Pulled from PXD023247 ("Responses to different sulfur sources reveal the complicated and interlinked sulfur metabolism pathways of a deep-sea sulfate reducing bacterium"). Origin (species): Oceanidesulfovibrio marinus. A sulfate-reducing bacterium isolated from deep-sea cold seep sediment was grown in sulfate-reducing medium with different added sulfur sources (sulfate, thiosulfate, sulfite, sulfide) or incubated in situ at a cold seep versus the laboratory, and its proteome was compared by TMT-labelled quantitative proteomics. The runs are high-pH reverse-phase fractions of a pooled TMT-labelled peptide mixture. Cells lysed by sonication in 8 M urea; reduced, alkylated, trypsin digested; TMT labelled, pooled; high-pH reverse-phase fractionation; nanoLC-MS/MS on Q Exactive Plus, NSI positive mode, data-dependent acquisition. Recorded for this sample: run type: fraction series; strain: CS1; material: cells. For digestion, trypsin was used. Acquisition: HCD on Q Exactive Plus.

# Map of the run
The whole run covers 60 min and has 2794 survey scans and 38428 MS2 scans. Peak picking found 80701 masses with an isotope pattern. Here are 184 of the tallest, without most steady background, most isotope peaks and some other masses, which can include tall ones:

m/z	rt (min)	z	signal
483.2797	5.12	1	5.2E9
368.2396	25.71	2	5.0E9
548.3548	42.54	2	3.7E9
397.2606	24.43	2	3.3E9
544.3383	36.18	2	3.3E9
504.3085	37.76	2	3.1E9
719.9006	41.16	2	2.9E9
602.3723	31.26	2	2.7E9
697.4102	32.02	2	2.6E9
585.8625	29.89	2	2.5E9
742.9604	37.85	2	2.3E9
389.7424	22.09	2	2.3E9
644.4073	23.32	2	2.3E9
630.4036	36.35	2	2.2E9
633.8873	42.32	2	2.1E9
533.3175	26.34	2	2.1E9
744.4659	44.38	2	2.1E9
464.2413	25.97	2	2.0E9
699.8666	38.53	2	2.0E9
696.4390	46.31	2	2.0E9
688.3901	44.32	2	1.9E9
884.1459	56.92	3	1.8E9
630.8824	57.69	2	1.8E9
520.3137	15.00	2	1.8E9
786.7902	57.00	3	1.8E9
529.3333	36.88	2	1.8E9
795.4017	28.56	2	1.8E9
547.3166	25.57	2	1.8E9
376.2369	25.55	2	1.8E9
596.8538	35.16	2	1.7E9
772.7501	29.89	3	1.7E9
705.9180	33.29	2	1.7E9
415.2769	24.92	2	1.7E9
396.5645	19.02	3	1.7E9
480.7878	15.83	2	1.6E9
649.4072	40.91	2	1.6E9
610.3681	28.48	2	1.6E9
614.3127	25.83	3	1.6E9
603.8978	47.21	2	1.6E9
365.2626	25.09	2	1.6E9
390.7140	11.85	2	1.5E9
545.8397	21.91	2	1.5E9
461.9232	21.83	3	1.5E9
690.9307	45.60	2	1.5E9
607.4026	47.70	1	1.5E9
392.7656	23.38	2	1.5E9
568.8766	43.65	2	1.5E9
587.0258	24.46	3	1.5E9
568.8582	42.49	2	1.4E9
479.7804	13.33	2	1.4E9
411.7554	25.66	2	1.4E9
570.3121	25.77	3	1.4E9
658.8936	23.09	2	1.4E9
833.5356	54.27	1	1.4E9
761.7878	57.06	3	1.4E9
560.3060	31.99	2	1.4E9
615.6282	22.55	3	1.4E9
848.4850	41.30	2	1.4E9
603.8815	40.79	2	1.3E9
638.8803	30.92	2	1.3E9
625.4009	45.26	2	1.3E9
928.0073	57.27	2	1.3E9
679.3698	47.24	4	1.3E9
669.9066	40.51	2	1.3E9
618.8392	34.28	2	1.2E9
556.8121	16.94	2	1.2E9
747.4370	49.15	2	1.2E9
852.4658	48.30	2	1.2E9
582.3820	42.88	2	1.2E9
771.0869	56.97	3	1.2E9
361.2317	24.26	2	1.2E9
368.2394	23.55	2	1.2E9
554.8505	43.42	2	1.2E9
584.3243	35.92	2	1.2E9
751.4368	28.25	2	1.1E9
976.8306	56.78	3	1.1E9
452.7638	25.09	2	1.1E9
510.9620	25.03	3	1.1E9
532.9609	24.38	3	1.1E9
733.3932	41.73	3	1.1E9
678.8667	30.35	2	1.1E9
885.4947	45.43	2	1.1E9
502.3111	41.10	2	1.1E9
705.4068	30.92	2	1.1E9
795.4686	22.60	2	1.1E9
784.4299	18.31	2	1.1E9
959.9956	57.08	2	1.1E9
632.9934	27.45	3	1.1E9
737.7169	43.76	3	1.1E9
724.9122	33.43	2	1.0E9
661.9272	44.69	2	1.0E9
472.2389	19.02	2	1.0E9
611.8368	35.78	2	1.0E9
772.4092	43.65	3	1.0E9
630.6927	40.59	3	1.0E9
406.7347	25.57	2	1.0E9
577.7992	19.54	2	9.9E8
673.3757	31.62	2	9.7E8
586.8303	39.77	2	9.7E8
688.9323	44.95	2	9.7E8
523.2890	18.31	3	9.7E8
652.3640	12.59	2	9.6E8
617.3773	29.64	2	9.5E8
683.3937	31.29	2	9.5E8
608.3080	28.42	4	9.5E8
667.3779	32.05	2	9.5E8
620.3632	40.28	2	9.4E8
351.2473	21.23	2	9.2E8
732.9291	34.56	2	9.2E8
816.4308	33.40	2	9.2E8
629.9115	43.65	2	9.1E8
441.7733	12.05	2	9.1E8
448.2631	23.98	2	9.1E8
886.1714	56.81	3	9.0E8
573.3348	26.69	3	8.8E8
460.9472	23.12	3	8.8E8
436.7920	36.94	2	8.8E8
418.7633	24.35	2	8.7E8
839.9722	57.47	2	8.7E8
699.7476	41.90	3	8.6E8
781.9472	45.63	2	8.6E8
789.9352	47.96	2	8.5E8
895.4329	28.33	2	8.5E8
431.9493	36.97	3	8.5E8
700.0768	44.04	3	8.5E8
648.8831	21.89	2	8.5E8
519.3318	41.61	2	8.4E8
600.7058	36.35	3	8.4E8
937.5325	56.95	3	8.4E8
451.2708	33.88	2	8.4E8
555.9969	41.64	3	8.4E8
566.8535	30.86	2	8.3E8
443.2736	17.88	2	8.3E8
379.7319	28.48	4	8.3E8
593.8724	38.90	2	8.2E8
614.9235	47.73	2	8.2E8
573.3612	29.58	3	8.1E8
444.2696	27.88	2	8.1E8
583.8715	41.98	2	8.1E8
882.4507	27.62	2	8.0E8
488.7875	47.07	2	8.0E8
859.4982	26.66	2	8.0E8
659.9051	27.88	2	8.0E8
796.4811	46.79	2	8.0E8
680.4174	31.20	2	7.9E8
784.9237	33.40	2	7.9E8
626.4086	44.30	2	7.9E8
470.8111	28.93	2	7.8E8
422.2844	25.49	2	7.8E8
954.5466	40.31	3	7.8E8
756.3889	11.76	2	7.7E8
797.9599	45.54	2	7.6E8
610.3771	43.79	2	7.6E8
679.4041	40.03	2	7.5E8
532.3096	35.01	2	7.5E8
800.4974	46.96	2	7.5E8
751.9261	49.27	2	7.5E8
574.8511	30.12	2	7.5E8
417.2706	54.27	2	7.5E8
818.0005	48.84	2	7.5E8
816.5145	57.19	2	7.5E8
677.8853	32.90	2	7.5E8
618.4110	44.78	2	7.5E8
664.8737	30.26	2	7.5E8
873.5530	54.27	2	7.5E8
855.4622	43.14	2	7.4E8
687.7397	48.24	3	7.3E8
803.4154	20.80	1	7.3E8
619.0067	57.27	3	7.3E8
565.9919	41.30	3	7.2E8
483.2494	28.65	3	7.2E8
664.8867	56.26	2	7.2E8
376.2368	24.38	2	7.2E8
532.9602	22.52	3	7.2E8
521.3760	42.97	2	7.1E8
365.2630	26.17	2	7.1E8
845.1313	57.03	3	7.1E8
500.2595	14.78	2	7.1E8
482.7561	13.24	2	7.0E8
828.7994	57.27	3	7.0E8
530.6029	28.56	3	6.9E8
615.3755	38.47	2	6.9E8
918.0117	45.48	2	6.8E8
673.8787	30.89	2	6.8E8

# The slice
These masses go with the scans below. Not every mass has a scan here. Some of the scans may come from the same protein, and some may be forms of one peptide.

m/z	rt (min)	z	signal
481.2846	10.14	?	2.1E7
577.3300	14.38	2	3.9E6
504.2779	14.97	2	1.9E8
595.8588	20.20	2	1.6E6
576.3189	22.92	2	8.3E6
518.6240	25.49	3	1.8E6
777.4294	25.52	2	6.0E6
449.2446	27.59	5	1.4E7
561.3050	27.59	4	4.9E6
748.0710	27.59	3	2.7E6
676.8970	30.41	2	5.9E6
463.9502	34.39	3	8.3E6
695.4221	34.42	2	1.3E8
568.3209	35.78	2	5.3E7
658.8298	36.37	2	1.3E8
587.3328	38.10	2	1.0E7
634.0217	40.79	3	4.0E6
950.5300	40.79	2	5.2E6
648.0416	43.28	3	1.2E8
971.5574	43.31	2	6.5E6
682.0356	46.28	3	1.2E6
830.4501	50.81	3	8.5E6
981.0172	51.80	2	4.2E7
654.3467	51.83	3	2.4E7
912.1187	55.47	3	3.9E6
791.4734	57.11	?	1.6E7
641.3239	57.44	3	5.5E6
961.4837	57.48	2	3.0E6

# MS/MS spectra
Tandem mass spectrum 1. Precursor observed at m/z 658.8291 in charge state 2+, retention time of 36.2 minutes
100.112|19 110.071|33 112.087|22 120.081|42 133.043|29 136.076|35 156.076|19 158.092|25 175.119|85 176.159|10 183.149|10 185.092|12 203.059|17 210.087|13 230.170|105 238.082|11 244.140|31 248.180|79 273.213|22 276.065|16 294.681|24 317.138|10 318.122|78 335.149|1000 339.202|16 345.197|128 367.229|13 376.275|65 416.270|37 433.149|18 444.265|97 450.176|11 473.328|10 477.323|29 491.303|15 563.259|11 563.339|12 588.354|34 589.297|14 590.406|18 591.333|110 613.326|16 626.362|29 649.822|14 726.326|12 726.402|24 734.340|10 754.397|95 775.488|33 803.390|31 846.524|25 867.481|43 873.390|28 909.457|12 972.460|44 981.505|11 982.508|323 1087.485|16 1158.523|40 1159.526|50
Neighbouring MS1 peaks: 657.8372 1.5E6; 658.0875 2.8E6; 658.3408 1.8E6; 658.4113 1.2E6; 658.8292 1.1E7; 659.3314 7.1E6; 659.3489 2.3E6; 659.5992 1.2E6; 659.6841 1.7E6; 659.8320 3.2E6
Candidate: [TMT6plex]-DVFYLDC[Carbamidomethyl]R
Match probability: 0.99
From: M20 family metallo-hydrolase (E8L03_03515, A0ABX6NDB2)
Matched peaks: 112.087 = immonium R-NH3, 120.081 = immonium F, 133.043 = immonium C(cam), 136.076 = immonium Y, 158.092 = y1-NH3, 175.119 = y1, 230.170 = intact tag, 276.065 = int(DC[Carbamidomethyl]), 317.138 = y2-H2O, 318.122 = y2-NH3, 335.149 = y2, 345.197 = b1, 416.270 = a2, 433.149 = y3-NH3, 444.265 = b2, 450.176 = y3, 563.259 = y4, 563.339 = a3, 591.333 = b3, 649.822 = parent-H2O++, 726.326 = y5, 726.402 = a4, 754.397 = b4, 867.481 = b5, 873.390 = y6, 972.460 = y7, 982.508 = b6

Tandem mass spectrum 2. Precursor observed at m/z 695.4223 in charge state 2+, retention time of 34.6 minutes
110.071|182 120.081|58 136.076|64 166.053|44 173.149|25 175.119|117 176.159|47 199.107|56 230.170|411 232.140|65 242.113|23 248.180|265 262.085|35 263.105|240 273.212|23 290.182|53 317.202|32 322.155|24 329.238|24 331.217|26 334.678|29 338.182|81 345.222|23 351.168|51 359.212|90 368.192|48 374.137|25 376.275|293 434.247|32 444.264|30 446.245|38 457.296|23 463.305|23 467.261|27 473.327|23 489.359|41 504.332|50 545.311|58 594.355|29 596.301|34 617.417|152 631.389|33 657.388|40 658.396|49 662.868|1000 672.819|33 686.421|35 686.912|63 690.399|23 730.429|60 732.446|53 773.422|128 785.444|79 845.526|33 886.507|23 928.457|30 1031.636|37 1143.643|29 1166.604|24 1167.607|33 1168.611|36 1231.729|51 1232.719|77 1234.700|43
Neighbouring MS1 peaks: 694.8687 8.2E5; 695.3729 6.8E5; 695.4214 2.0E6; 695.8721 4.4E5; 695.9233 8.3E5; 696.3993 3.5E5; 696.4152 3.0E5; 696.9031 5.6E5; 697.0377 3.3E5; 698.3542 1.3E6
Candidate: [TMT6plex]-ESVIDLQK[TMT6plex]
Match probability: 0.99
From: M20 family metallo-hydrolase (E8L03_03515, A0ABX6NDB2)
Matched peaks: 230.170 = intact tag, 331.217 = a1, 359.212 = b1, 376.275 = y1, 446.245 = b2, 504.332 = y2, 545.311 = b3, 617.417 = y3, 658.396 = b4, 686.421 = parent-H2O++, 686.912 = parent-NH3++, 732.446 = y4, 773.422 = b5, 845.526 = y5, 886.507 = b6, 1031.636 = y7

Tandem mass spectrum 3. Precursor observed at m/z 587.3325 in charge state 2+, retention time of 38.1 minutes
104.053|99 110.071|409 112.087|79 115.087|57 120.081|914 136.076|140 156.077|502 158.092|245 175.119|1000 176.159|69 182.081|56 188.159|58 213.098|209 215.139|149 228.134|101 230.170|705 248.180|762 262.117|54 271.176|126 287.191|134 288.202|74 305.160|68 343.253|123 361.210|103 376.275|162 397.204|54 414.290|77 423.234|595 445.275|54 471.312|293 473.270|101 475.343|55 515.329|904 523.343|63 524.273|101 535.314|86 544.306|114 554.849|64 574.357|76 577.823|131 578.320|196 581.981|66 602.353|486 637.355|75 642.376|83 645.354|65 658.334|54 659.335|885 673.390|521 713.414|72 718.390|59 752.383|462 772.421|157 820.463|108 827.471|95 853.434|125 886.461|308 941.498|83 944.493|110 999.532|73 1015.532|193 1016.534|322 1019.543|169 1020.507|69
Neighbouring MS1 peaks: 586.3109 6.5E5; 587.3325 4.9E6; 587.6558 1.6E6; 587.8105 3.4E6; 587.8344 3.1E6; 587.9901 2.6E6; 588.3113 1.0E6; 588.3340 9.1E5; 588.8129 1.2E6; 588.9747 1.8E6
Candidate: [TMT6plex]-GWADLNLR
Match probability: 0.99
From: NADH-quinone oxidoreductase subunit M (DQK91_03435, A0A6P1ZKV0)
Matched peaks: 112.087 = immonium R-NH3, 158.092 = y1-NH3, 175.119 = y1, 230.170 = intact tag, 271.176 = y2-NH3, 287.191 = b1, 288.202 = y2, 445.275 = a2, 473.270 = b2, 515.329 = y4, 544.306 = b3, 578.320 = parent-H2O++, 659.335 = b4, 772.421 = b5, 886.461 = b6

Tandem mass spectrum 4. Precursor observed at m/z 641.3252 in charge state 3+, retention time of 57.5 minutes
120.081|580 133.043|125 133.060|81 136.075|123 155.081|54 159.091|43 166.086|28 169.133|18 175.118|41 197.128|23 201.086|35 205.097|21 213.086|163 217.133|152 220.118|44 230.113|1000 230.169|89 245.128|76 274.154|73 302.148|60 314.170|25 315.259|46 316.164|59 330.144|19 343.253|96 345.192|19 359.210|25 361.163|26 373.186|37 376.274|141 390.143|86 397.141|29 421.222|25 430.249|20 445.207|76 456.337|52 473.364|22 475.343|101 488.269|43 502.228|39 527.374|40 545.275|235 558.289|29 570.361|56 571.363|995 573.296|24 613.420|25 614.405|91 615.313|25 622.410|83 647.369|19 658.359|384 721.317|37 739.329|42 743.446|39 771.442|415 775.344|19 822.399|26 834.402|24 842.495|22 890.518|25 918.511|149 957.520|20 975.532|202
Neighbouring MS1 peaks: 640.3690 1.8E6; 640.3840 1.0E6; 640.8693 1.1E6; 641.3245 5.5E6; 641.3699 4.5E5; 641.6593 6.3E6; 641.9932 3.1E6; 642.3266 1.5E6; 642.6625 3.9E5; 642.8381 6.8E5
Candidate: [TMT6plex]-EADLLFGPFAELC[Carbamidomethyl]PN
Match probability: 0.99
From: ABC transporter substrate-binding protein (E8L03_02155, A0ABX6NB33)
Matched peaks: 120.081 = immonium F, 133.043 = immonium C(cam), 133.060 = y1, 155.081 = int(GP), 201.086 = int(AE), 205.097 = int(FG), 213.086 = y2-NH3, 217.133 = int(PF-CO), 230.113 = y2, 230.169 = intact tag, 245.128 = int(PF), 302.148 = int(FGP), 314.170 = int(AEL), 316.164 = int(PFA), 359.210 = b1, 373.186 = int(GPFA), 390.143 = y3, 430.249 = b2, 445.207 = int(PFAE), 545.275 = b3, 558.289 = int(PFAEL), 658.359 = b4, 743.446 = a5, 771.442 = b5, 890.518 = a6, 918.511 = b6, 957.520 = b7-H2O, 975.532 = b7

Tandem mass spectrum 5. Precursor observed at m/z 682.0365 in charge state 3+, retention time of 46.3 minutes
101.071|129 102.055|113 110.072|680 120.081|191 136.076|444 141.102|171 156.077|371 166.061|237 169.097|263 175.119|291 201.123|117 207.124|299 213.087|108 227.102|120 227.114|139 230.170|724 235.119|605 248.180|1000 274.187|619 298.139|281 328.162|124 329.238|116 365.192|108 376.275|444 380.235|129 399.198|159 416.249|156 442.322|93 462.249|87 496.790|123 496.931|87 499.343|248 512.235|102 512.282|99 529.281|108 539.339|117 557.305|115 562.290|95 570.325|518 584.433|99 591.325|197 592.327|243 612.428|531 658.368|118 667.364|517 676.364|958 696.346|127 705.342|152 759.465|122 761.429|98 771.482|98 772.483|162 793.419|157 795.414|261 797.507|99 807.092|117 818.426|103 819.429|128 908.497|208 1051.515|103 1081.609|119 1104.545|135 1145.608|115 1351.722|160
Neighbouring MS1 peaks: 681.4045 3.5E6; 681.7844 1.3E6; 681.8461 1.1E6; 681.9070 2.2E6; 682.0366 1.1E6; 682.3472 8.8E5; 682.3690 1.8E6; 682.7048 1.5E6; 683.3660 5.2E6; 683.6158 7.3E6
Candidate: no peptide assigned

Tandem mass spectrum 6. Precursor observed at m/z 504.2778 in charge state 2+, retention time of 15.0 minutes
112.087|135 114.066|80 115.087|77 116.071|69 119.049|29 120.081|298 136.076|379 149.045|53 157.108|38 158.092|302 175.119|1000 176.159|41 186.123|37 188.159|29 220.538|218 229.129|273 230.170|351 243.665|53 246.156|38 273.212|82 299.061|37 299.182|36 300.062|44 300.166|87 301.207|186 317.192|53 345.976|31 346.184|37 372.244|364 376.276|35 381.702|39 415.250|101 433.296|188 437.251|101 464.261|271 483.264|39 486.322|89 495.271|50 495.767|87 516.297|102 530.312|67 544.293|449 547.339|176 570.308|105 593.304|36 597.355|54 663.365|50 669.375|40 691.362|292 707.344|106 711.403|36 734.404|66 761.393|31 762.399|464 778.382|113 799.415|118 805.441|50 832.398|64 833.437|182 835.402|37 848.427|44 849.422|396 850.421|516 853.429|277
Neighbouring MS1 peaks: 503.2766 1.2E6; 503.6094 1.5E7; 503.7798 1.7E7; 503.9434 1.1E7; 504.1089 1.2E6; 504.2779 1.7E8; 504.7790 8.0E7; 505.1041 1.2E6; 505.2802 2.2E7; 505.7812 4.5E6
Candidate: [TMT6plex]-ANEFAAR
Match probability: 0.99
From: NADH-quinone oxidoreductase subunit M (DQK91_03435, A0A6P1ZKV0)
Matched peaks: 112.087 = immonium R-NH3, 120.081 = immonium F, 157.108 = y1-H2O, 158.092 = y1-NH3, 175.119 = y1, 229.129 = y2-NH3, 230.170 = intact tag, 246.156 = y2, 273.212 = a1, 299.182 = y3-H2O, 300.166 = y3-NH3, 301.207 = b1, 317.192 = y3, 415.250 = b2, 464.261 = y4, 495.271 = parent-H2O++, 495.767 = parent-NH3++, 516.297 = a3, 544.293 = b3, 593.304 = y5, 663.365 = a4, 691.362 = b4, 707.344 = y6, 734.404 = a5, 762.399 = b5, 805.441 = a6, 833.437 = b6

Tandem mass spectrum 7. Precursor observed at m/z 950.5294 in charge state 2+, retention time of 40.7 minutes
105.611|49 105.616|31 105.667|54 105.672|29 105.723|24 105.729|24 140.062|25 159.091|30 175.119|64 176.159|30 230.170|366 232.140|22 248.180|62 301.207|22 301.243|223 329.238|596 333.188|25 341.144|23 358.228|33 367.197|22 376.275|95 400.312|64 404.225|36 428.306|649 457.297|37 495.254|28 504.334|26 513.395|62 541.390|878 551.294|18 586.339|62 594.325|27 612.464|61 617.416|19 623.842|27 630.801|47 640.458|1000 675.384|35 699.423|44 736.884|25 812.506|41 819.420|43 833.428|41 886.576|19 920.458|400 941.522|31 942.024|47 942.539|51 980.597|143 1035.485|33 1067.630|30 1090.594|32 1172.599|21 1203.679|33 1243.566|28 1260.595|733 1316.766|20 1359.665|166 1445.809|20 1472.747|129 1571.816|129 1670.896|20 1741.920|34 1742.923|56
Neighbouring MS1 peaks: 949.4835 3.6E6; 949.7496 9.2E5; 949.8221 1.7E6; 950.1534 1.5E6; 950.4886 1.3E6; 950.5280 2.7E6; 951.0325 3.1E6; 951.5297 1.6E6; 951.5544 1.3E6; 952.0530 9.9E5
Candidate: [TMT6plex]-VVIVPQDSPNAFATGR
Match probability: 0.99
From: Protease HtpX homolog (htpX, A0ABX6NEM3)
Matched peaks: 175.119 = y1, 230.170 = intact tag, 232.140 = y2, 301.243 = a1, 329.238 = b1, 333.188 = y3, 341.144 = int(PQD), 400.312 = a2, 404.225 = y4, 428.306 = b2, 513.395 = a3, 541.390 = b3, 551.294 = y5, 612.464 = a4, 630.801 = y12++, 640.458 = b4, 736.884 = y14++, 833.428 = y8, 920.458 = y9, 941.522 = parent-H2O++, 942.024 = parent-H2O++ M+1, 980.597 = b7, 1035.485 = y10, 1067.630 = b8, 1243.566 = y12-NH3, 1260.595 = y12, 1359.665 = y13, 1472.747 = y14, 1571.816 = y15

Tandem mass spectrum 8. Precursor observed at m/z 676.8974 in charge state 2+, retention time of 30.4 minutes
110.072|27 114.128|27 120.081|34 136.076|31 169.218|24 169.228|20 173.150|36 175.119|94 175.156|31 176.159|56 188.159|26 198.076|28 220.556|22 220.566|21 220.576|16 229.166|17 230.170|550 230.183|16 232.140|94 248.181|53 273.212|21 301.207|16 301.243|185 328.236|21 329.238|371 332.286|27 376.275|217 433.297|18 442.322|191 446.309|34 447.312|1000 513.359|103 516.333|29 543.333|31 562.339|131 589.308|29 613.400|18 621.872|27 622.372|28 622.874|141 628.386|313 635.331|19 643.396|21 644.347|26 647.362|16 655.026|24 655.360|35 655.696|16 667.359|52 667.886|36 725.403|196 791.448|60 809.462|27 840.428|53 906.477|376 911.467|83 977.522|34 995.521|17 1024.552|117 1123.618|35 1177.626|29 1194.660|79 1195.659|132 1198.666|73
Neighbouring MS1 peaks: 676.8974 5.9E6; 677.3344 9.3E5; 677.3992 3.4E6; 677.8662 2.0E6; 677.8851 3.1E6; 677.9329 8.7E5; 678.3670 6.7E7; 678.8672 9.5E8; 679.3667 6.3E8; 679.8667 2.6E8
Candidate: [TMT6plex]-VLADYN[Deamidated]AK[TMT6plex]
Match probability: 0.99
From: NADH-quinone oxidoreductase subunit M (DQK91_03435, A0A6P1ZKV0)
Matched peaks: 136.076 = immonium Y, 230.170 = intact tag, 301.243 = a1, 329.238 = b1, 376.275 = y1, 442.322 = b2, 447.312 = y2, 513.359 = b3, 562.339 = y3, 628.386 = b4, 667.886 = parent-H2O++, 725.403 = y4, 791.448 = b5, 840.428 = y5, 906.477 = b6, 911.467 = y6, 977.522 = b7, 1024.552 = y7

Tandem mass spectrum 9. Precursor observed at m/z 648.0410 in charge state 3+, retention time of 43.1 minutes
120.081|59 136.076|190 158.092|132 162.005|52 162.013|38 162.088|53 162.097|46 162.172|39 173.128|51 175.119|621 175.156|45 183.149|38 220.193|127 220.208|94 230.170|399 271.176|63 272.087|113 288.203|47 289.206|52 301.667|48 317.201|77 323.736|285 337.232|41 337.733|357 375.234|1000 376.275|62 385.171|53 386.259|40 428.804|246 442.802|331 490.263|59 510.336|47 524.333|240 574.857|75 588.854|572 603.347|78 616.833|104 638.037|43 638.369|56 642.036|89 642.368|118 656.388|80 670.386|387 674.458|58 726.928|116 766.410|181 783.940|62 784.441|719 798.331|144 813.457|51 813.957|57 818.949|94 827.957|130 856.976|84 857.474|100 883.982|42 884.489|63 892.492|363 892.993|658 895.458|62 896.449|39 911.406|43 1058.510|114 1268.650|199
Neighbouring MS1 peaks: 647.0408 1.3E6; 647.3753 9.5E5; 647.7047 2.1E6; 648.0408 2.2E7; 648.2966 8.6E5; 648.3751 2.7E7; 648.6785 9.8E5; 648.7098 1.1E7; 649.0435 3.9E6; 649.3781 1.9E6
Candidate: [TMT6plex]-SK[TMT6plex]PIYEYIDSLR
Match probability: 0.99
From: M20 family metallo-hydrolase (E8L03_03515, A0ABX6NDB2)
Matched peaks: 136.076 = immonium Y, 158.092 = y1-NH3, 175.119 = y1, 230.170 = intact tag, 271.176 = y2-NH3, 288.203 = y2, 289.206 = a1, 317.201 = b1, 337.733 = b2++, 375.234 = y3, 386.259 = b3++, 442.802 = b4++, 490.263 = y4, 524.333 = b5++, 588.854 = b6++, 603.347 = y5, 642.036 = parent-H2O+++, 642.368 = parent-NH3+++, 670.386 = b7++, 674.458 = b2, 726.928 = b8++, 766.410 = y6, 784.441 = b9++, 813.457 = y11++, 813.957 = y11++ M+1, 818.949 = b10-H2O++, 827.957 = b10++, 895.458 = y7, 1058.510 = y8, 1268.650 = y10

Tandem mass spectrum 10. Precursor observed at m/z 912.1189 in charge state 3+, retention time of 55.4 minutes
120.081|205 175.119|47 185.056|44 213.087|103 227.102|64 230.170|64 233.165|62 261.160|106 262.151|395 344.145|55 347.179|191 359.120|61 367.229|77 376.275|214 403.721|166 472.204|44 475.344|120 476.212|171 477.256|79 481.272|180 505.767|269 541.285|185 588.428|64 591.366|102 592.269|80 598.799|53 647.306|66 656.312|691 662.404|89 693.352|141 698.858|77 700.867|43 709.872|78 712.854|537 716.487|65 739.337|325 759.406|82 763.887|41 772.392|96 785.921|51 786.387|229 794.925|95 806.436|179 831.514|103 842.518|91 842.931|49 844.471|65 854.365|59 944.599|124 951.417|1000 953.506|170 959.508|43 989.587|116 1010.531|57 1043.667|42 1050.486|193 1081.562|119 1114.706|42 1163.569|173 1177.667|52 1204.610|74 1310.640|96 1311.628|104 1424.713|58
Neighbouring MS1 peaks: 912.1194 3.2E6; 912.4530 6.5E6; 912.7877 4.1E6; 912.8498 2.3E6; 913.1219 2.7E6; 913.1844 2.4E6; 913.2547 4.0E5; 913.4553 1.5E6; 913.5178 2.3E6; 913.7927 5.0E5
Candidate: [TMT6plex]-HNPDLFGAN[Deamidated]DLFLVPDFGASDSR
Match probability: 0.99
From: M20 family metallo-hydrolase (E8L03_03515, A0ABX6NDB2)
Matched peaks: 120.081 = immonium F, 175.119 = y1, 213.087 = int(PD), 230.170 = intact tag, 233.165 = int(LF-CO), 261.160 = int(LF), 262.151 = y2, 344.145 = int(N[Deamidated]DL), 347.179 = b4++, 359.120 = int(GAN[Deamidated]D), 367.229 = b1, 403.721 = b5++, 476.212 = y9++, 477.256 = b6++, 481.272 = b2, 505.767 = b7++, 541.285 = b8++, 592.269 = y6, 598.799 = b9++, 647.306 = b10-H2O++, 656.312 = b10++, 693.352 = b4, 712.854 = b11++, 739.337 = y7, 786.387 = b12++, 806.436 = b5, 842.931 = b13++, 854.365 = y8, 951.417 = y9, 953.506 = b6, 1010.531 = b7, 1050.486 = y10, 1081.562 = b8, 1163.569 = y11, 1310.640 = y12, 1311.628 = b10, 1424.713 = b11

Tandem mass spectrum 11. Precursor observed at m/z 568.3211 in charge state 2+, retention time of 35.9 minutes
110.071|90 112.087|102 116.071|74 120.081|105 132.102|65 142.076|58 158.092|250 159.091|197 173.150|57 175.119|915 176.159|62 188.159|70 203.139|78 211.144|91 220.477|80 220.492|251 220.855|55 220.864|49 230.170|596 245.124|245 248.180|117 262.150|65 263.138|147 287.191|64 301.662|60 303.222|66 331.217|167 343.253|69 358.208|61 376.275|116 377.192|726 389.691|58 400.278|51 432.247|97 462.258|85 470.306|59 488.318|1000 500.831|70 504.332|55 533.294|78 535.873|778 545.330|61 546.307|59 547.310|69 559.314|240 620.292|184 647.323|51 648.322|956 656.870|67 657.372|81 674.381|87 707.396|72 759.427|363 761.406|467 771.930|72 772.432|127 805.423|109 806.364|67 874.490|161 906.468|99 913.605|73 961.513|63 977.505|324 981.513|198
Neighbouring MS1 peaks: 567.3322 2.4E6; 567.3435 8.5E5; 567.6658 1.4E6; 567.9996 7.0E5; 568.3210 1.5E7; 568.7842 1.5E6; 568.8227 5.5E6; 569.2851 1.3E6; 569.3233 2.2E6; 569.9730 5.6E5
Candidate: [TMT6plex]-TMADLLSR
Match probability: 0.99
From: Tetratricopeptide repeat protein (E8L03_04460, A0ABX6NC98)
Matched peaks: 112.087 = immonium R-NH3, 158.092 = y1-NH3, 175.119 = y1, 230.170 = intact tag, 245.124 = y2-NH3, 262.150 = y2, 303.222 = a1, 331.217 = b1, 358.208 = y3-NH3, 462.258 = b2, 470.306 = y4-H2O, 488.318 = y4, 533.294 = b3, 559.314 = parent-H2O++, 648.322 = b4, 674.381 = y6, 761.406 = b5, 805.423 = y7, 874.490 = b6, 961.513 = b7

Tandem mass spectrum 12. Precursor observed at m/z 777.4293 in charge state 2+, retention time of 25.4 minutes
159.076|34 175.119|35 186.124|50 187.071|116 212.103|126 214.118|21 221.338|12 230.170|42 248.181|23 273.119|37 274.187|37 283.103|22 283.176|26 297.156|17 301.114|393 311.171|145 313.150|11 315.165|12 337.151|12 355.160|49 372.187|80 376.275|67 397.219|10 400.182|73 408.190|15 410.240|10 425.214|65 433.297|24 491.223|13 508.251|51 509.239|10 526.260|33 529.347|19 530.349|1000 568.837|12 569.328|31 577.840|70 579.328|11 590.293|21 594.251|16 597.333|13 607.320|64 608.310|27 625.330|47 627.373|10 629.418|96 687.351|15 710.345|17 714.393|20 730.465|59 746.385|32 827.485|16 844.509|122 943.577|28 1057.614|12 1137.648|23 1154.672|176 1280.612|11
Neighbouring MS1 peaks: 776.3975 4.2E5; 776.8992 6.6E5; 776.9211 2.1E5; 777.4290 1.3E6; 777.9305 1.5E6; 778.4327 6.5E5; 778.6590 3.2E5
Candidate: DANVPNVNTVPGK[TMT6plex]
Match probability: 0.99
From: M20 family metallo-hydrolase (E8L03_03515, A0ABX6NDB2)
Matched peaks: 159.076 = a2, 186.124 = int(NV-CO), 187.071 = b2, 212.103 = int(PN), 214.118 = int(NV), 230.170 = intact tag, 273.119 = a3, 283.103 = b3-H2O, 297.156 = int(VNT-H2O), 301.114 = b3, 311.171 = int(NVP), 315.165 = int(VNT), 372.187 = a4, 376.275 = y1, 400.182 = b4, 410.240 = int(VPNV), 425.214 = int(NVPN), 433.297 = y2, 526.260 = int(PNVNT), 530.349 = y3, 568.837 = y9-H2O++, 569.328 = y9-NH3++, 577.840 = y9++, 594.251 = b6-NH3, 625.330 = int(PNVNTV), 627.373 = y10++, 629.418 = y4, 710.345 = b7, 730.465 = y5, 827.485 = y6-NH3, 844.509 = y6, 943.577 = y7, 1057.614 = y8, 1137.648 = y9-NH3, 1154.672 = y9

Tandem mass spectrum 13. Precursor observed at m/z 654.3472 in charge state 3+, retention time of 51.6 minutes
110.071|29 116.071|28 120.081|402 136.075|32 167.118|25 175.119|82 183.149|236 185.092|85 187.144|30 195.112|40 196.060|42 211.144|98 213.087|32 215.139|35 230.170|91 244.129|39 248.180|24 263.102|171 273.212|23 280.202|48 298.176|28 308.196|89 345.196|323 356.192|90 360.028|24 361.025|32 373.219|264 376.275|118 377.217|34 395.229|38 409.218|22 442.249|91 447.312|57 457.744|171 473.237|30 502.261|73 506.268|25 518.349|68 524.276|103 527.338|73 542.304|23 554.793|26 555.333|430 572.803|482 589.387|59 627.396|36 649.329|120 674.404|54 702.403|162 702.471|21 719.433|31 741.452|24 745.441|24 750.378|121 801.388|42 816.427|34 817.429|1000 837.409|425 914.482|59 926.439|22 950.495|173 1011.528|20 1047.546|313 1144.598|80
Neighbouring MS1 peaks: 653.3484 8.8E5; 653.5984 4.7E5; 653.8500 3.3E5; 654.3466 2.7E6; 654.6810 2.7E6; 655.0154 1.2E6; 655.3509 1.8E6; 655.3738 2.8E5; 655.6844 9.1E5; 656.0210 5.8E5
Candidate: [TMT6plex]-DPLFDPPISTFEPTR
Match probability: 0.99
From: M20 family metallo-hydrolase (E8L03_03515, A0ABX6NDB2)
Matched peaks: 120.081 = immonium F, 167.118 = int(PP-CO), 175.119 = y1, 183.149 = int(PL-CO), 185.092 = int(DP-CO), 195.112 = int(PP), 211.144 = int(PL), 213.087 = int(DP), 230.170 = intact tag, 263.102 = int(FD), 298.176 = int(PIS), 308.196 = int(PPI), 345.196 = b1, 356.192 = y3-NH3, 373.219 = y3, 395.229 = int(PPIS), 442.249 = b2, 473.237 = int(PLFD), 502.261 = y4, 524.276 = y9++, 527.338 = a3, 555.333 = b3, 572.803 = y10++, 649.329 = y5, 674.404 = a4, 702.403 = b4, 750.378 = y6, 817.429 = b5, 837.409 = y7, 914.482 = b6, 950.495 = y8, 1011.528 = b7, 1047.546 = y9, 1144.598 = y10

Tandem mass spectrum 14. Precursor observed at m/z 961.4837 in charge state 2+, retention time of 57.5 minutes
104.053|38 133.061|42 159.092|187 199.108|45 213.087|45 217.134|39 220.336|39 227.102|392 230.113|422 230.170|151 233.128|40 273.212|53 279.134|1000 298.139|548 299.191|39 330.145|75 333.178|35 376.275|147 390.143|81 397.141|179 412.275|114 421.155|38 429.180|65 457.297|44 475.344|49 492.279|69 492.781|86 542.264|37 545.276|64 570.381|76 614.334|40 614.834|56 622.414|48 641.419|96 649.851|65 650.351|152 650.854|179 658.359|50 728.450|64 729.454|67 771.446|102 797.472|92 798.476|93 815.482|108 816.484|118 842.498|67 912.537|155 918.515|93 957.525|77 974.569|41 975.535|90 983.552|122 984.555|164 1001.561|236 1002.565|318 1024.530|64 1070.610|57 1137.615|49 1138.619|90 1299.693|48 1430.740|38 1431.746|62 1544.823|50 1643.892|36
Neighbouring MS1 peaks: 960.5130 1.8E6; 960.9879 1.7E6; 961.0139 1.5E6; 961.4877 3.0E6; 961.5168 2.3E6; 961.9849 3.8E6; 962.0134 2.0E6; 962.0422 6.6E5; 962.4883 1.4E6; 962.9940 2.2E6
The same neutral mass as scan 4, in a different charge state and at about the same time. The peaks in common include that scan's b3, b4, b5, b6, b7, y1, y2 and y3.
Candidate: [TMT6plex]-EADLLFGPFAELC[Carbamidomethyl]PN
Match probability: 0.90
From: ABC transporter substrate-binding protein (E8L03_02155, A0ABX6NB33)
Matched peaks: 133.061 = y1, 213.087 = y2-NH3, 230.113 = y2, 230.170 = intact tag, 390.143 = y3, 545.276 = b3, 658.359 = b4, 771.446 = b5, 918.515 = b6, 957.525 = b7-H2O, 975.535 = b7

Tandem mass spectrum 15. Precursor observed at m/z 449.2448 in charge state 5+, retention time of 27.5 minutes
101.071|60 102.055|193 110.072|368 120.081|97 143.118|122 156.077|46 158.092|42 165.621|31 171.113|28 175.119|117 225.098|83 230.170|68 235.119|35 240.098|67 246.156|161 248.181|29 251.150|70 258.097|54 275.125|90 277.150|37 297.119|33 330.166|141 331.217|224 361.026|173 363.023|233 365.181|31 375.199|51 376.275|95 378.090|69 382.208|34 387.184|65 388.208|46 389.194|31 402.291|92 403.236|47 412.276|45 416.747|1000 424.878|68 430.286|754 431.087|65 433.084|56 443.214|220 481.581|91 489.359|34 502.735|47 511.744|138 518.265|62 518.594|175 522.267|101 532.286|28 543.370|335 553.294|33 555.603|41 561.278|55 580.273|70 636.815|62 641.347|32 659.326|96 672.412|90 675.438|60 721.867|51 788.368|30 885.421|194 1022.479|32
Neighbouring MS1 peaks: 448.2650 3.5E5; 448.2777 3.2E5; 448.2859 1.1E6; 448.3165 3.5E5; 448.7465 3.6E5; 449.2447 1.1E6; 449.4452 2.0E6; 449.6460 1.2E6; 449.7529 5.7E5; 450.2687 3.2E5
Candidate: [TMT6plex]-TVLEQGILHHPEHFEAR
Match probability: 0.99
From: Tetratricopeptide repeat protein (E8L03_04460, A0ABX6NC98)
Matched peaks: 101.071 = immonium Q, 102.055 = immonium E, 110.072 = immonium H, 120.081 = immonium F, 143.118 = int(GI-CO), 158.092 = y1-NH3, 171.113 = int(GI), 175.119 = y1, 230.170 = intact tag, 235.119 = int(HP), 246.156 = y2, 251.150 = int(LH), 275.125 = int(HH), 330.166 = y5++, 331.217 = b1, 375.199 = y3, 387.184 = y9+++, 388.208 = int(LHH), 402.291 = a2, 412.276 = b2-H2O, 424.878 = y10+++, 430.286 = b2, 443.214 = y7++, 481.581 = y12+++, 502.735 = y8-H2O++, 511.744 = y8++, 522.267 = y4, 543.370 = b3, 580.273 = y9++, 636.815 = y10++, 659.326 = y5, 672.412 = b4, 721.867 = y12++, 788.368 = y6, 885.421 = y7, 1022.479 = y8

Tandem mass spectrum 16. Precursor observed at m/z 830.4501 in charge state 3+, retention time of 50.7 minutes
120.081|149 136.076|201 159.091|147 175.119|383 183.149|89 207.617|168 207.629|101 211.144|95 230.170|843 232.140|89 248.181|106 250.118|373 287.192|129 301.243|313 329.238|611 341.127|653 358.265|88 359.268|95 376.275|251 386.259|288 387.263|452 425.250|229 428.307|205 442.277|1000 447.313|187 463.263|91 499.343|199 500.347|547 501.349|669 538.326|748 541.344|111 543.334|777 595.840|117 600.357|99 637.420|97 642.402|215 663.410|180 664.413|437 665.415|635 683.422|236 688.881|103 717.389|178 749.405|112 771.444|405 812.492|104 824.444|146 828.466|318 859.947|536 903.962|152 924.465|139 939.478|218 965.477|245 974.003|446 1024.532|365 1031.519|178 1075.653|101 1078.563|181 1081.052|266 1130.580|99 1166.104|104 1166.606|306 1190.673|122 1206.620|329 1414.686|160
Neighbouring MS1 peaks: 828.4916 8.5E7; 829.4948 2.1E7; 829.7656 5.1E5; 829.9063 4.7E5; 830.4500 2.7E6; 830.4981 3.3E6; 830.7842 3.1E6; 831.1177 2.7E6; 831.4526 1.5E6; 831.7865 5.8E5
Candidate: not identified

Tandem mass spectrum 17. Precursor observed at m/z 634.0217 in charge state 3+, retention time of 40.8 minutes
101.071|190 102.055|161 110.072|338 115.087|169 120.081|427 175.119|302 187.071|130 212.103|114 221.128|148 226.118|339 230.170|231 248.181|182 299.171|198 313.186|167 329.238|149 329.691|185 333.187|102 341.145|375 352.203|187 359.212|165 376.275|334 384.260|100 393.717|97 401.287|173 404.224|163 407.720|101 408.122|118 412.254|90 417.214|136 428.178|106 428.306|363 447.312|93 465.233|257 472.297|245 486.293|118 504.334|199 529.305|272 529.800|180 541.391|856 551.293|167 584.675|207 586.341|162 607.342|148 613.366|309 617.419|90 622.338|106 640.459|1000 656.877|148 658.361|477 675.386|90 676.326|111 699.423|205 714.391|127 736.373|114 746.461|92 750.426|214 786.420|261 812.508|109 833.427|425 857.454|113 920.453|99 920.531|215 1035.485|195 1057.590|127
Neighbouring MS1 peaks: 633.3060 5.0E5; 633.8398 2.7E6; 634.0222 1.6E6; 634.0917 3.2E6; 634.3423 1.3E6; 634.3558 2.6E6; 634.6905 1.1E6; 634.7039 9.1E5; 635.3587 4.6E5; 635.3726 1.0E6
Same neutral mass as scan 7, in a different charge state and at about the same time. Shared peaks include that scan's b4, y1, y3, y4, y5, y8, y9 and y10.
Candidate: [TMT6plex]-VVIVPQDSPNAFATGR
Match probability: 0.99
From: Protease HtpX homolog (htpX, A0ABX6NEM3)
Matched peaks: 101.071 = immonium Q, 120.081 = immonium F, 175.119 = y1, 230.170 = intact tag, 329.238 = b1, 333.187 = y3, 341.145 = int(PQD), 404.224 = y4, 417.214 = y8++, 428.178 = int(PQDS), 428.306 = b2, 541.391 = b3, 551.293 = y5, 640.459 = b4, 736.373 = y7, 833.427 = y8, 920.453 = y9, 1035.485 = y10
Likely interfering peptide: [TMT6plex]-GAVEIINTEELQK[TMT6plex], 3+, precursor 634.70. Ions: 376.275 = y1, 504.334 = y2, 586.341 = b4, 617.419 = y3, 699.423 = b5, 746.461 = y4, 812.508 = b6

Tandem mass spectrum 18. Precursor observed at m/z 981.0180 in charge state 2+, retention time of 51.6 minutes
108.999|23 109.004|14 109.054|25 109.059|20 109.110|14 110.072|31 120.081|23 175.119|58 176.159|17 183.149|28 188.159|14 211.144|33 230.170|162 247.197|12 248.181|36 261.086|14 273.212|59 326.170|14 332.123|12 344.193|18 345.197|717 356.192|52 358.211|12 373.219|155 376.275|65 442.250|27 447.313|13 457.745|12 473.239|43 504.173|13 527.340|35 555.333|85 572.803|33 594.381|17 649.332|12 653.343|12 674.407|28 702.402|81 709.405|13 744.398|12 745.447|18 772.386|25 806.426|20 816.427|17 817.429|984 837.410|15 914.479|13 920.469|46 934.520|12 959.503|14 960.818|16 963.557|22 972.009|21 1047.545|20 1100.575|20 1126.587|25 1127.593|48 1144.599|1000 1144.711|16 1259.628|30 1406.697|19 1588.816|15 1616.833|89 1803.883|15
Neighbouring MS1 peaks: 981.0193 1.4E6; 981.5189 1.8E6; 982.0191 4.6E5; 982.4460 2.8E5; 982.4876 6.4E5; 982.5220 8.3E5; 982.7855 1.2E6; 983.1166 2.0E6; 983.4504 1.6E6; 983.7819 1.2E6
The same neutral mass as scan 13, in a different charge state and at about the same time. Shared peaks include scan 13's b6, y1, y3, y5, y7, y9, y10 and y10++.
Candidate: [TMT6plex]-DPLFDPPISTFEPTR
Match probability: 0.99
From: M20 family metallo-hydrolase (E8L03_03515, A0ABX6NDB2)
Matched peaks: 120.081 = immonium F, 175.119 = y1, 183.149 = int(PL-CO), 211.144 = int(PL), 230.170 = intact tag, 345.197 = b1, 356.192 = y3-NH3, 358.211 = int(PLF), 373.219 = y3, 442.250 = b2, 473.239 = int(PLFD), 527.340 = a3, 555.333 = b3, 572.803 = y10++, 649.332 = y5, 674.407 = a4, 702.402 = b4, 817.429 = b5, 837.410 = y7, 914.479 = b6, 972.009 = parent-H2O++, 1047.545 = y9, 1126.587 = y10-H2O, 1144.599 = y10, 1259.628 = y11, 1406.697 = y12, 1588.816 = b12, 1616.833 = y14

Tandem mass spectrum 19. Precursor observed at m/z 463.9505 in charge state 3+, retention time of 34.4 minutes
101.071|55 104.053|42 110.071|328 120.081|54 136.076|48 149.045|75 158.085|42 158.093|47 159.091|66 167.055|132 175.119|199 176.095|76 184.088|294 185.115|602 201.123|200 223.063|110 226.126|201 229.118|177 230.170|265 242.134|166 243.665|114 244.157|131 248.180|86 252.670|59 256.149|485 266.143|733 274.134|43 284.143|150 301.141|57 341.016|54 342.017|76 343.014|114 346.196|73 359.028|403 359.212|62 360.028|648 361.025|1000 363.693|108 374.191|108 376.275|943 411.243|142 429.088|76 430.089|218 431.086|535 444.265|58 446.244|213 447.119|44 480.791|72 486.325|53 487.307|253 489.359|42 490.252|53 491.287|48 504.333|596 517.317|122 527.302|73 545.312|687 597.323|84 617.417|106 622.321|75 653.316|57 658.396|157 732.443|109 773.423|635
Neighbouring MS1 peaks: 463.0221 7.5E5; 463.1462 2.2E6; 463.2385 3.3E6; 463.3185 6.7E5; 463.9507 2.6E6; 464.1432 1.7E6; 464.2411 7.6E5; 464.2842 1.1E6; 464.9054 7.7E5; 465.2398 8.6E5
Same neutral mass as scan 2, at another charge and at about the same time. The peaks in common include that scan's b2, b3, b4, b5, y1, y2, y3 and y4.
Candidate: [TMT6plex]-ESVIDLQK[TMT6plex]
Match probability: 0.99
From: M20 family metallo-hydrolase (E8L03_03515, A0ABX6NDB2)
Matched peaks: 101.071 = immonium Q, 230.170 = intact tag, 244.157 = y2-NH3++, 252.670 = y2++, 359.212 = b1, 376.275 = y1, 446.244 = b2, 486.325 = y2-H2O, 487.307 = y2-NH3, 504.333 = y2, 517.317 = a3, 527.302 = b3-H2O, 545.312 = b3, 617.417 = y3, 658.396 = b4, 732.443 = y4, 773.423 = b5

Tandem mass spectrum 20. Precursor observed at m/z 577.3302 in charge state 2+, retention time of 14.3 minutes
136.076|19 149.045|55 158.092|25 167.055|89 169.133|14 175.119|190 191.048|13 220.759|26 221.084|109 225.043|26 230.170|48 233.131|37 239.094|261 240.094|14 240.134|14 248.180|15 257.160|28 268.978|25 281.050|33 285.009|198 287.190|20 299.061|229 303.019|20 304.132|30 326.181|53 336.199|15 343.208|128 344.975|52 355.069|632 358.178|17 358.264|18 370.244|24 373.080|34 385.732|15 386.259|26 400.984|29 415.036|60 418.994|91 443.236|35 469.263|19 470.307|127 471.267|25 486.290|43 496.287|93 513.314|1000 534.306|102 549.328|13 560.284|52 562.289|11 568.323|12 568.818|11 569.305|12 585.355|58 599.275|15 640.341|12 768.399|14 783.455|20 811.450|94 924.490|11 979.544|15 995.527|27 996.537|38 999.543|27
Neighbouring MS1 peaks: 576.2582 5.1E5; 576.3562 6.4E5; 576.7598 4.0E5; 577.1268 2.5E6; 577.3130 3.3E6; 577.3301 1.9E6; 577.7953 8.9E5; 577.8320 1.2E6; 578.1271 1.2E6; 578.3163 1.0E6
Candidate: [TMT6plex]-GVQAPEPAR
Match probability: 0.90
From: Tetratricopeptide repeat protein (E8L03_04460, A0ABX6NC98)
Matched peaks: 158.092 = y1-NH3, 175.119 = y1, 230.170 = intact tag, 287.190 = b1, 326.181 = y3-NH3, 343.208 = y3, 358.264 = a2, 386.259 = b2, 568.323 = parent-H2O++, 568.818 = parent-NH3++, 569.305 = y5, 585.355 = b4, 640.341 = y6, 768.399 = y7, 783.455 = a6, 811.450 = b6, 979.544 = b8

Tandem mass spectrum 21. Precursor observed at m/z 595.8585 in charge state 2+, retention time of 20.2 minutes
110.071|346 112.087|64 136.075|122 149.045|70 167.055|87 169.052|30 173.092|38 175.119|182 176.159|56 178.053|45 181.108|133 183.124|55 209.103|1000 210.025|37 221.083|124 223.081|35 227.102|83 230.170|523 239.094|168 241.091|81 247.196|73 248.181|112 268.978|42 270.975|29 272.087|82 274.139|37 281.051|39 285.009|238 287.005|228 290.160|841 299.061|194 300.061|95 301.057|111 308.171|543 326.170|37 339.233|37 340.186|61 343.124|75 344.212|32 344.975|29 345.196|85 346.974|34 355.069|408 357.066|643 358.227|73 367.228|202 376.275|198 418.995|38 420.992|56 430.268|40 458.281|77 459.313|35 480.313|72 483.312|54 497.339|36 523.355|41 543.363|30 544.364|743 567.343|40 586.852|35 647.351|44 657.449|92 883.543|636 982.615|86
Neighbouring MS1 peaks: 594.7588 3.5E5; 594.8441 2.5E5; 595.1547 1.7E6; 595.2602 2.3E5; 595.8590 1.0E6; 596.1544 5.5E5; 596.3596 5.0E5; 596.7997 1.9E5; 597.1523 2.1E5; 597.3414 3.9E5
Candidate: HAVPEIPAK[TMT6plex]
Match probability: 0.95
From: ABC transporter substrate-binding protein (E8L03_02155, A0ABX6NB33)
Matched peaks: 110.071 = immonium H, 181.108 = a2, 209.103 = b2, 227.102 = int(PE), 230.170 = intact tag, 290.160 = b3-H2O, 308.171 = b3, 326.170 = int(VPE), 340.186 = int(PEI), 376.275 = y1, 544.364 = y3, 586.852 = parent-H2O++, 647.351 = b6, 657.449 = y4, 883.543 = y6, 982.615 = y7

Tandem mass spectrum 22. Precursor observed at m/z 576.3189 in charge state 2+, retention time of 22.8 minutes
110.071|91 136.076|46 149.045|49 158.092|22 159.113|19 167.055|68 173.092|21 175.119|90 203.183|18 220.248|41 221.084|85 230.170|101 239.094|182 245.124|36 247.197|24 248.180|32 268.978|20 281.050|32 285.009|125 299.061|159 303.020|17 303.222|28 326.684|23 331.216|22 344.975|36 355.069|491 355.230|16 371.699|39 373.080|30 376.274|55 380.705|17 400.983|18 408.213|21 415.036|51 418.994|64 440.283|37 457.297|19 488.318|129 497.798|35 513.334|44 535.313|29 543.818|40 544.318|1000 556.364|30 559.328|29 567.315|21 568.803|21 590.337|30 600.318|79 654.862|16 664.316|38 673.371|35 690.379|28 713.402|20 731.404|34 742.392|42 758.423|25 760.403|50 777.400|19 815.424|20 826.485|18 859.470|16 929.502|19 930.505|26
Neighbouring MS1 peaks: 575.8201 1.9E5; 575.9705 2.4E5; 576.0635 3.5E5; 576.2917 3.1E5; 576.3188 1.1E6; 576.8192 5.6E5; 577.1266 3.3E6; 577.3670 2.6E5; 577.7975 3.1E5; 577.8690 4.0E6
Against scan 11, the neutral mass is about 16.00 Da heavier. The peaks in common include scan 11's b1, y1 and y4. Shifted by that mass: that scan's b4 to 664.316, b5 to 777.400.
Candidate: [TMT6plex]-TM[Oxidation]ADLLSR
Match probability: 0.90
From: Tetratricopeptide repeat protein (E8L03_04460, A0ABX6NC98)
Matched peaks: 158.092 = y1-NH3, 175.119 = y1, 230.170 = intact tag, 245.124 = y2-NH3, 303.222 = a1, 331.216 = b1, 488.318 = y4, 544.318 = parent-CH4SO++, 567.315 = parent-H2O++, 600.318 = b4-CH4SO, 664.316 = b4, 713.402 = b5-CH4SO, 777.400 = b5, 826.485 = b6-CH4SO

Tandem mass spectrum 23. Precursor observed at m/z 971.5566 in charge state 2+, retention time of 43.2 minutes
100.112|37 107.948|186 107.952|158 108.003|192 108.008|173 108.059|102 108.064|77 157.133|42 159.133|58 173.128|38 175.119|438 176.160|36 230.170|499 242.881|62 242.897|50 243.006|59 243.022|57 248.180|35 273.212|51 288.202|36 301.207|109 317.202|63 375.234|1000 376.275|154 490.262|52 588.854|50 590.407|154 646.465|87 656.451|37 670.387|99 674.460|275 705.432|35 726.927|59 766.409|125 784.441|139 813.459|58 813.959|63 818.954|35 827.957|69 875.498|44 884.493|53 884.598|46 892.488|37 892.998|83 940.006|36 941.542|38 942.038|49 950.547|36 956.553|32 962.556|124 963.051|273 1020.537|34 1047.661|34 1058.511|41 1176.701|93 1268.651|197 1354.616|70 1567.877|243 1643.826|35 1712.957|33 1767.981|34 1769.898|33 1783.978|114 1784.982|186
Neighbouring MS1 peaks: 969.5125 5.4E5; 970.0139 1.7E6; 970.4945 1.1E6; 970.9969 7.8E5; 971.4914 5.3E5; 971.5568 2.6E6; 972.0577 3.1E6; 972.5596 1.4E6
Same neutral mass as scan 9, in a different charge state and at about the same time. Shared peaks include scan 9's y1, y2, y3, y4, y6, y8, y10 and y11++.
Candidate: [TMT6plex]-SK[TMT6plex]PIYEYIDSLR
Match probability: 0.99
From: M20 family metallo-hydrolase (E8L03_03515, A0ABX6NDB2)
Matched peaks: 175.119 = y1, 230.170 = intact tag, 288.202 = y2, 317.202 = b1, 375.234 = y3, 490.262 = y4, 588.854 = b6++, 646.465 = a2, 656.451 = b2-H2O, 670.387 = b7++, 674.460 = b2, 726.927 = b8++, 766.409 = y6, 784.441 = b9++, 813.459 = y11++, 813.959 = y11++ M+1, 818.954 = b10-H2O++, 827.957 = b10++, 875.498 = b11-H2O++, 884.493 = b11++, 884.598 = b4, 962.556 = parent-H2O++, 963.051 = parent-NH3++, 1047.661 = b5, 1058.511 = y8, 1176.701 = b6, 1268.651 = y10, 1567.877 = b9, 1767.981 = b11

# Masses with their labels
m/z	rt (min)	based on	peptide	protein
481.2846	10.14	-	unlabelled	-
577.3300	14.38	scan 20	[TMT6plex]-GVQAPEPAR	Tetratricopeptide repeat protein (A0ABX6NC98)
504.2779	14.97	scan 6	[TMT6plex]-ANEFAAR	NADH-quinone oxidoreductase subunit M (A0A6P1ZKV0)
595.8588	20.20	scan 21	HAVPEIPAK[TMT6plex]	ABC transporter substrate-binding protein (A0ABX6NB33)
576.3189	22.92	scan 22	[TMT6plex]-TM[Oxidation]ADLLSR	Tetratricopeptide repeat protein (A0ABX6NC98)
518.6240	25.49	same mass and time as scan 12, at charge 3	DANVPNVNTVPGK[TMT6plex]	M20 family metallo-hydrolase (A0ABX6NDB2)
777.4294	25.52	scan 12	DANVPNVNTVPGK[TMT6plex]	M20 family metallo-hydrolase (A0ABX6NDB2)
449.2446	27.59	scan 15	[TMT6plex]-TVLEQGILHHPEHFEAR	Tetratricopeptide repeat protein (A0ABX6NC98)
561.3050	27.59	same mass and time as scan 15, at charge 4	[TMT6plex]-TVLEQGILHHPEHFEAR	Tetratricopeptide repeat protein (A0ABX6NC98)
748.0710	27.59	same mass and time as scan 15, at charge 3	[TMT6plex]-TVLEQGILHHPEHFEAR	Tetratricopeptide repeat protein (A0ABX6NC98)
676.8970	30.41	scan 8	[TMT6plex]-VLADYN[Deamidated]AK[TMT6plex]	NADH-quinone oxidoreductase subunit M (A0A6P1ZKV0)
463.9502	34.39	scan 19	[TMT6plex]-ESVIDLQK[TMT6plex]	M20 family metallo-hydrolase (A0ABX6NDB2)
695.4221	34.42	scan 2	[TMT6plex]-ESVIDLQK[TMT6plex]	M20 family metallo-hydrolase (A0ABX6NDB2)
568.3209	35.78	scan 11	[TMT6plex]-TMADLLSR	Tetratricopeptide repeat protein (A0ABX6NC98)
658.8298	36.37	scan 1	[TMT6plex]-DVFYLDC[Carbamidomethyl]R	M20 family metallo-hydrolase (A0ABX6NDB2)
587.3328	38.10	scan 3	[TMT6plex]-GWADLNLR	NADH-quinone oxidoreductase subunit M (A0A6P1ZKV0)
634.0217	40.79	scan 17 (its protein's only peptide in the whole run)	[TMT6plex]-VVIVPQDSPNAFATGR	htpX (rests on one peptide)
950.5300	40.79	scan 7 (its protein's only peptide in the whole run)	[TMT6plex]-VVIVPQDSPNAFATGR	htpX (rests on one peptide)
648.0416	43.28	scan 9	[TMT6plex]-SK[TMT6plex]PIYEYIDSLR	M20 family metallo-hydrolase (A0ABX6NDB2)
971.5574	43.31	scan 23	[TMT6plex]-SK[TMT6plex]PIYEYIDSLR	M20 family metallo-hydrolase (A0ABX6NDB2)
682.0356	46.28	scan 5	unlabelled	-
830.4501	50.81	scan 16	unlabelled	-
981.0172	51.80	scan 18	[TMT6plex]-DPLFDPPISTFEPTR	M20 family metallo-hydrolase (A0ABX6NDB2)
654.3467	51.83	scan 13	[TMT6plex]-DPLFDPPISTFEPTR	M20 family metallo-hydrolase (A0ABX6NDB2)
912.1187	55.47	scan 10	[TMT6plex]-HNPDLFGAN[Deamidated]DLFLVPDFGASDSR	M20 family metallo-hydrolase (A0ABX6NDB2)
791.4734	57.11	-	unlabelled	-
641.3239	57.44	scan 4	[TMT6plex]-EADLLFGPFAELC[Carbamidomethyl]PN	ABC transporter substrate-binding protein (A0ABX6NB33)
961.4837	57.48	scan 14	[TMT6plex]-EADLLFGPFAELC[Carbamidomethyl]PN	ABC transporter substrate-binding protein (A0ABX6NB33)

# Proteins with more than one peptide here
- Scans 1, 2, 9, 10, 12, 13, 18, 19 and 23: 6 peptides of M20 family metallo-hydrolase (E8L03_03515, A0ABX6NDB2). These scans cover residues 2-21, 180-202, 256-270 and 272-292 of its 416 residues.
- Scans 3, 6 and 8: 3 peptides of NADH-quinone oxidoreductase subunit M (DQK91_03435, A0A6P1ZKV0). These scans cover residues 28-34, 443-450 and 483-490 of its 534 residues.
- Scans 4, 14 and 21: 2 peptides of ABC transporter substrate-binding protein (E8L03_02155, A0ABX6NB33). These scans cover residues 166-180 and 429-437 of its 453 residues.
- Scans 11, 15, 20 and 22: 3 peptides of Tetratricopeptide repeat protein (E8L03_04460, A0ABX6NC98). These scans cover residues 66-82, 187-195 and 225-232 of its 313 residues.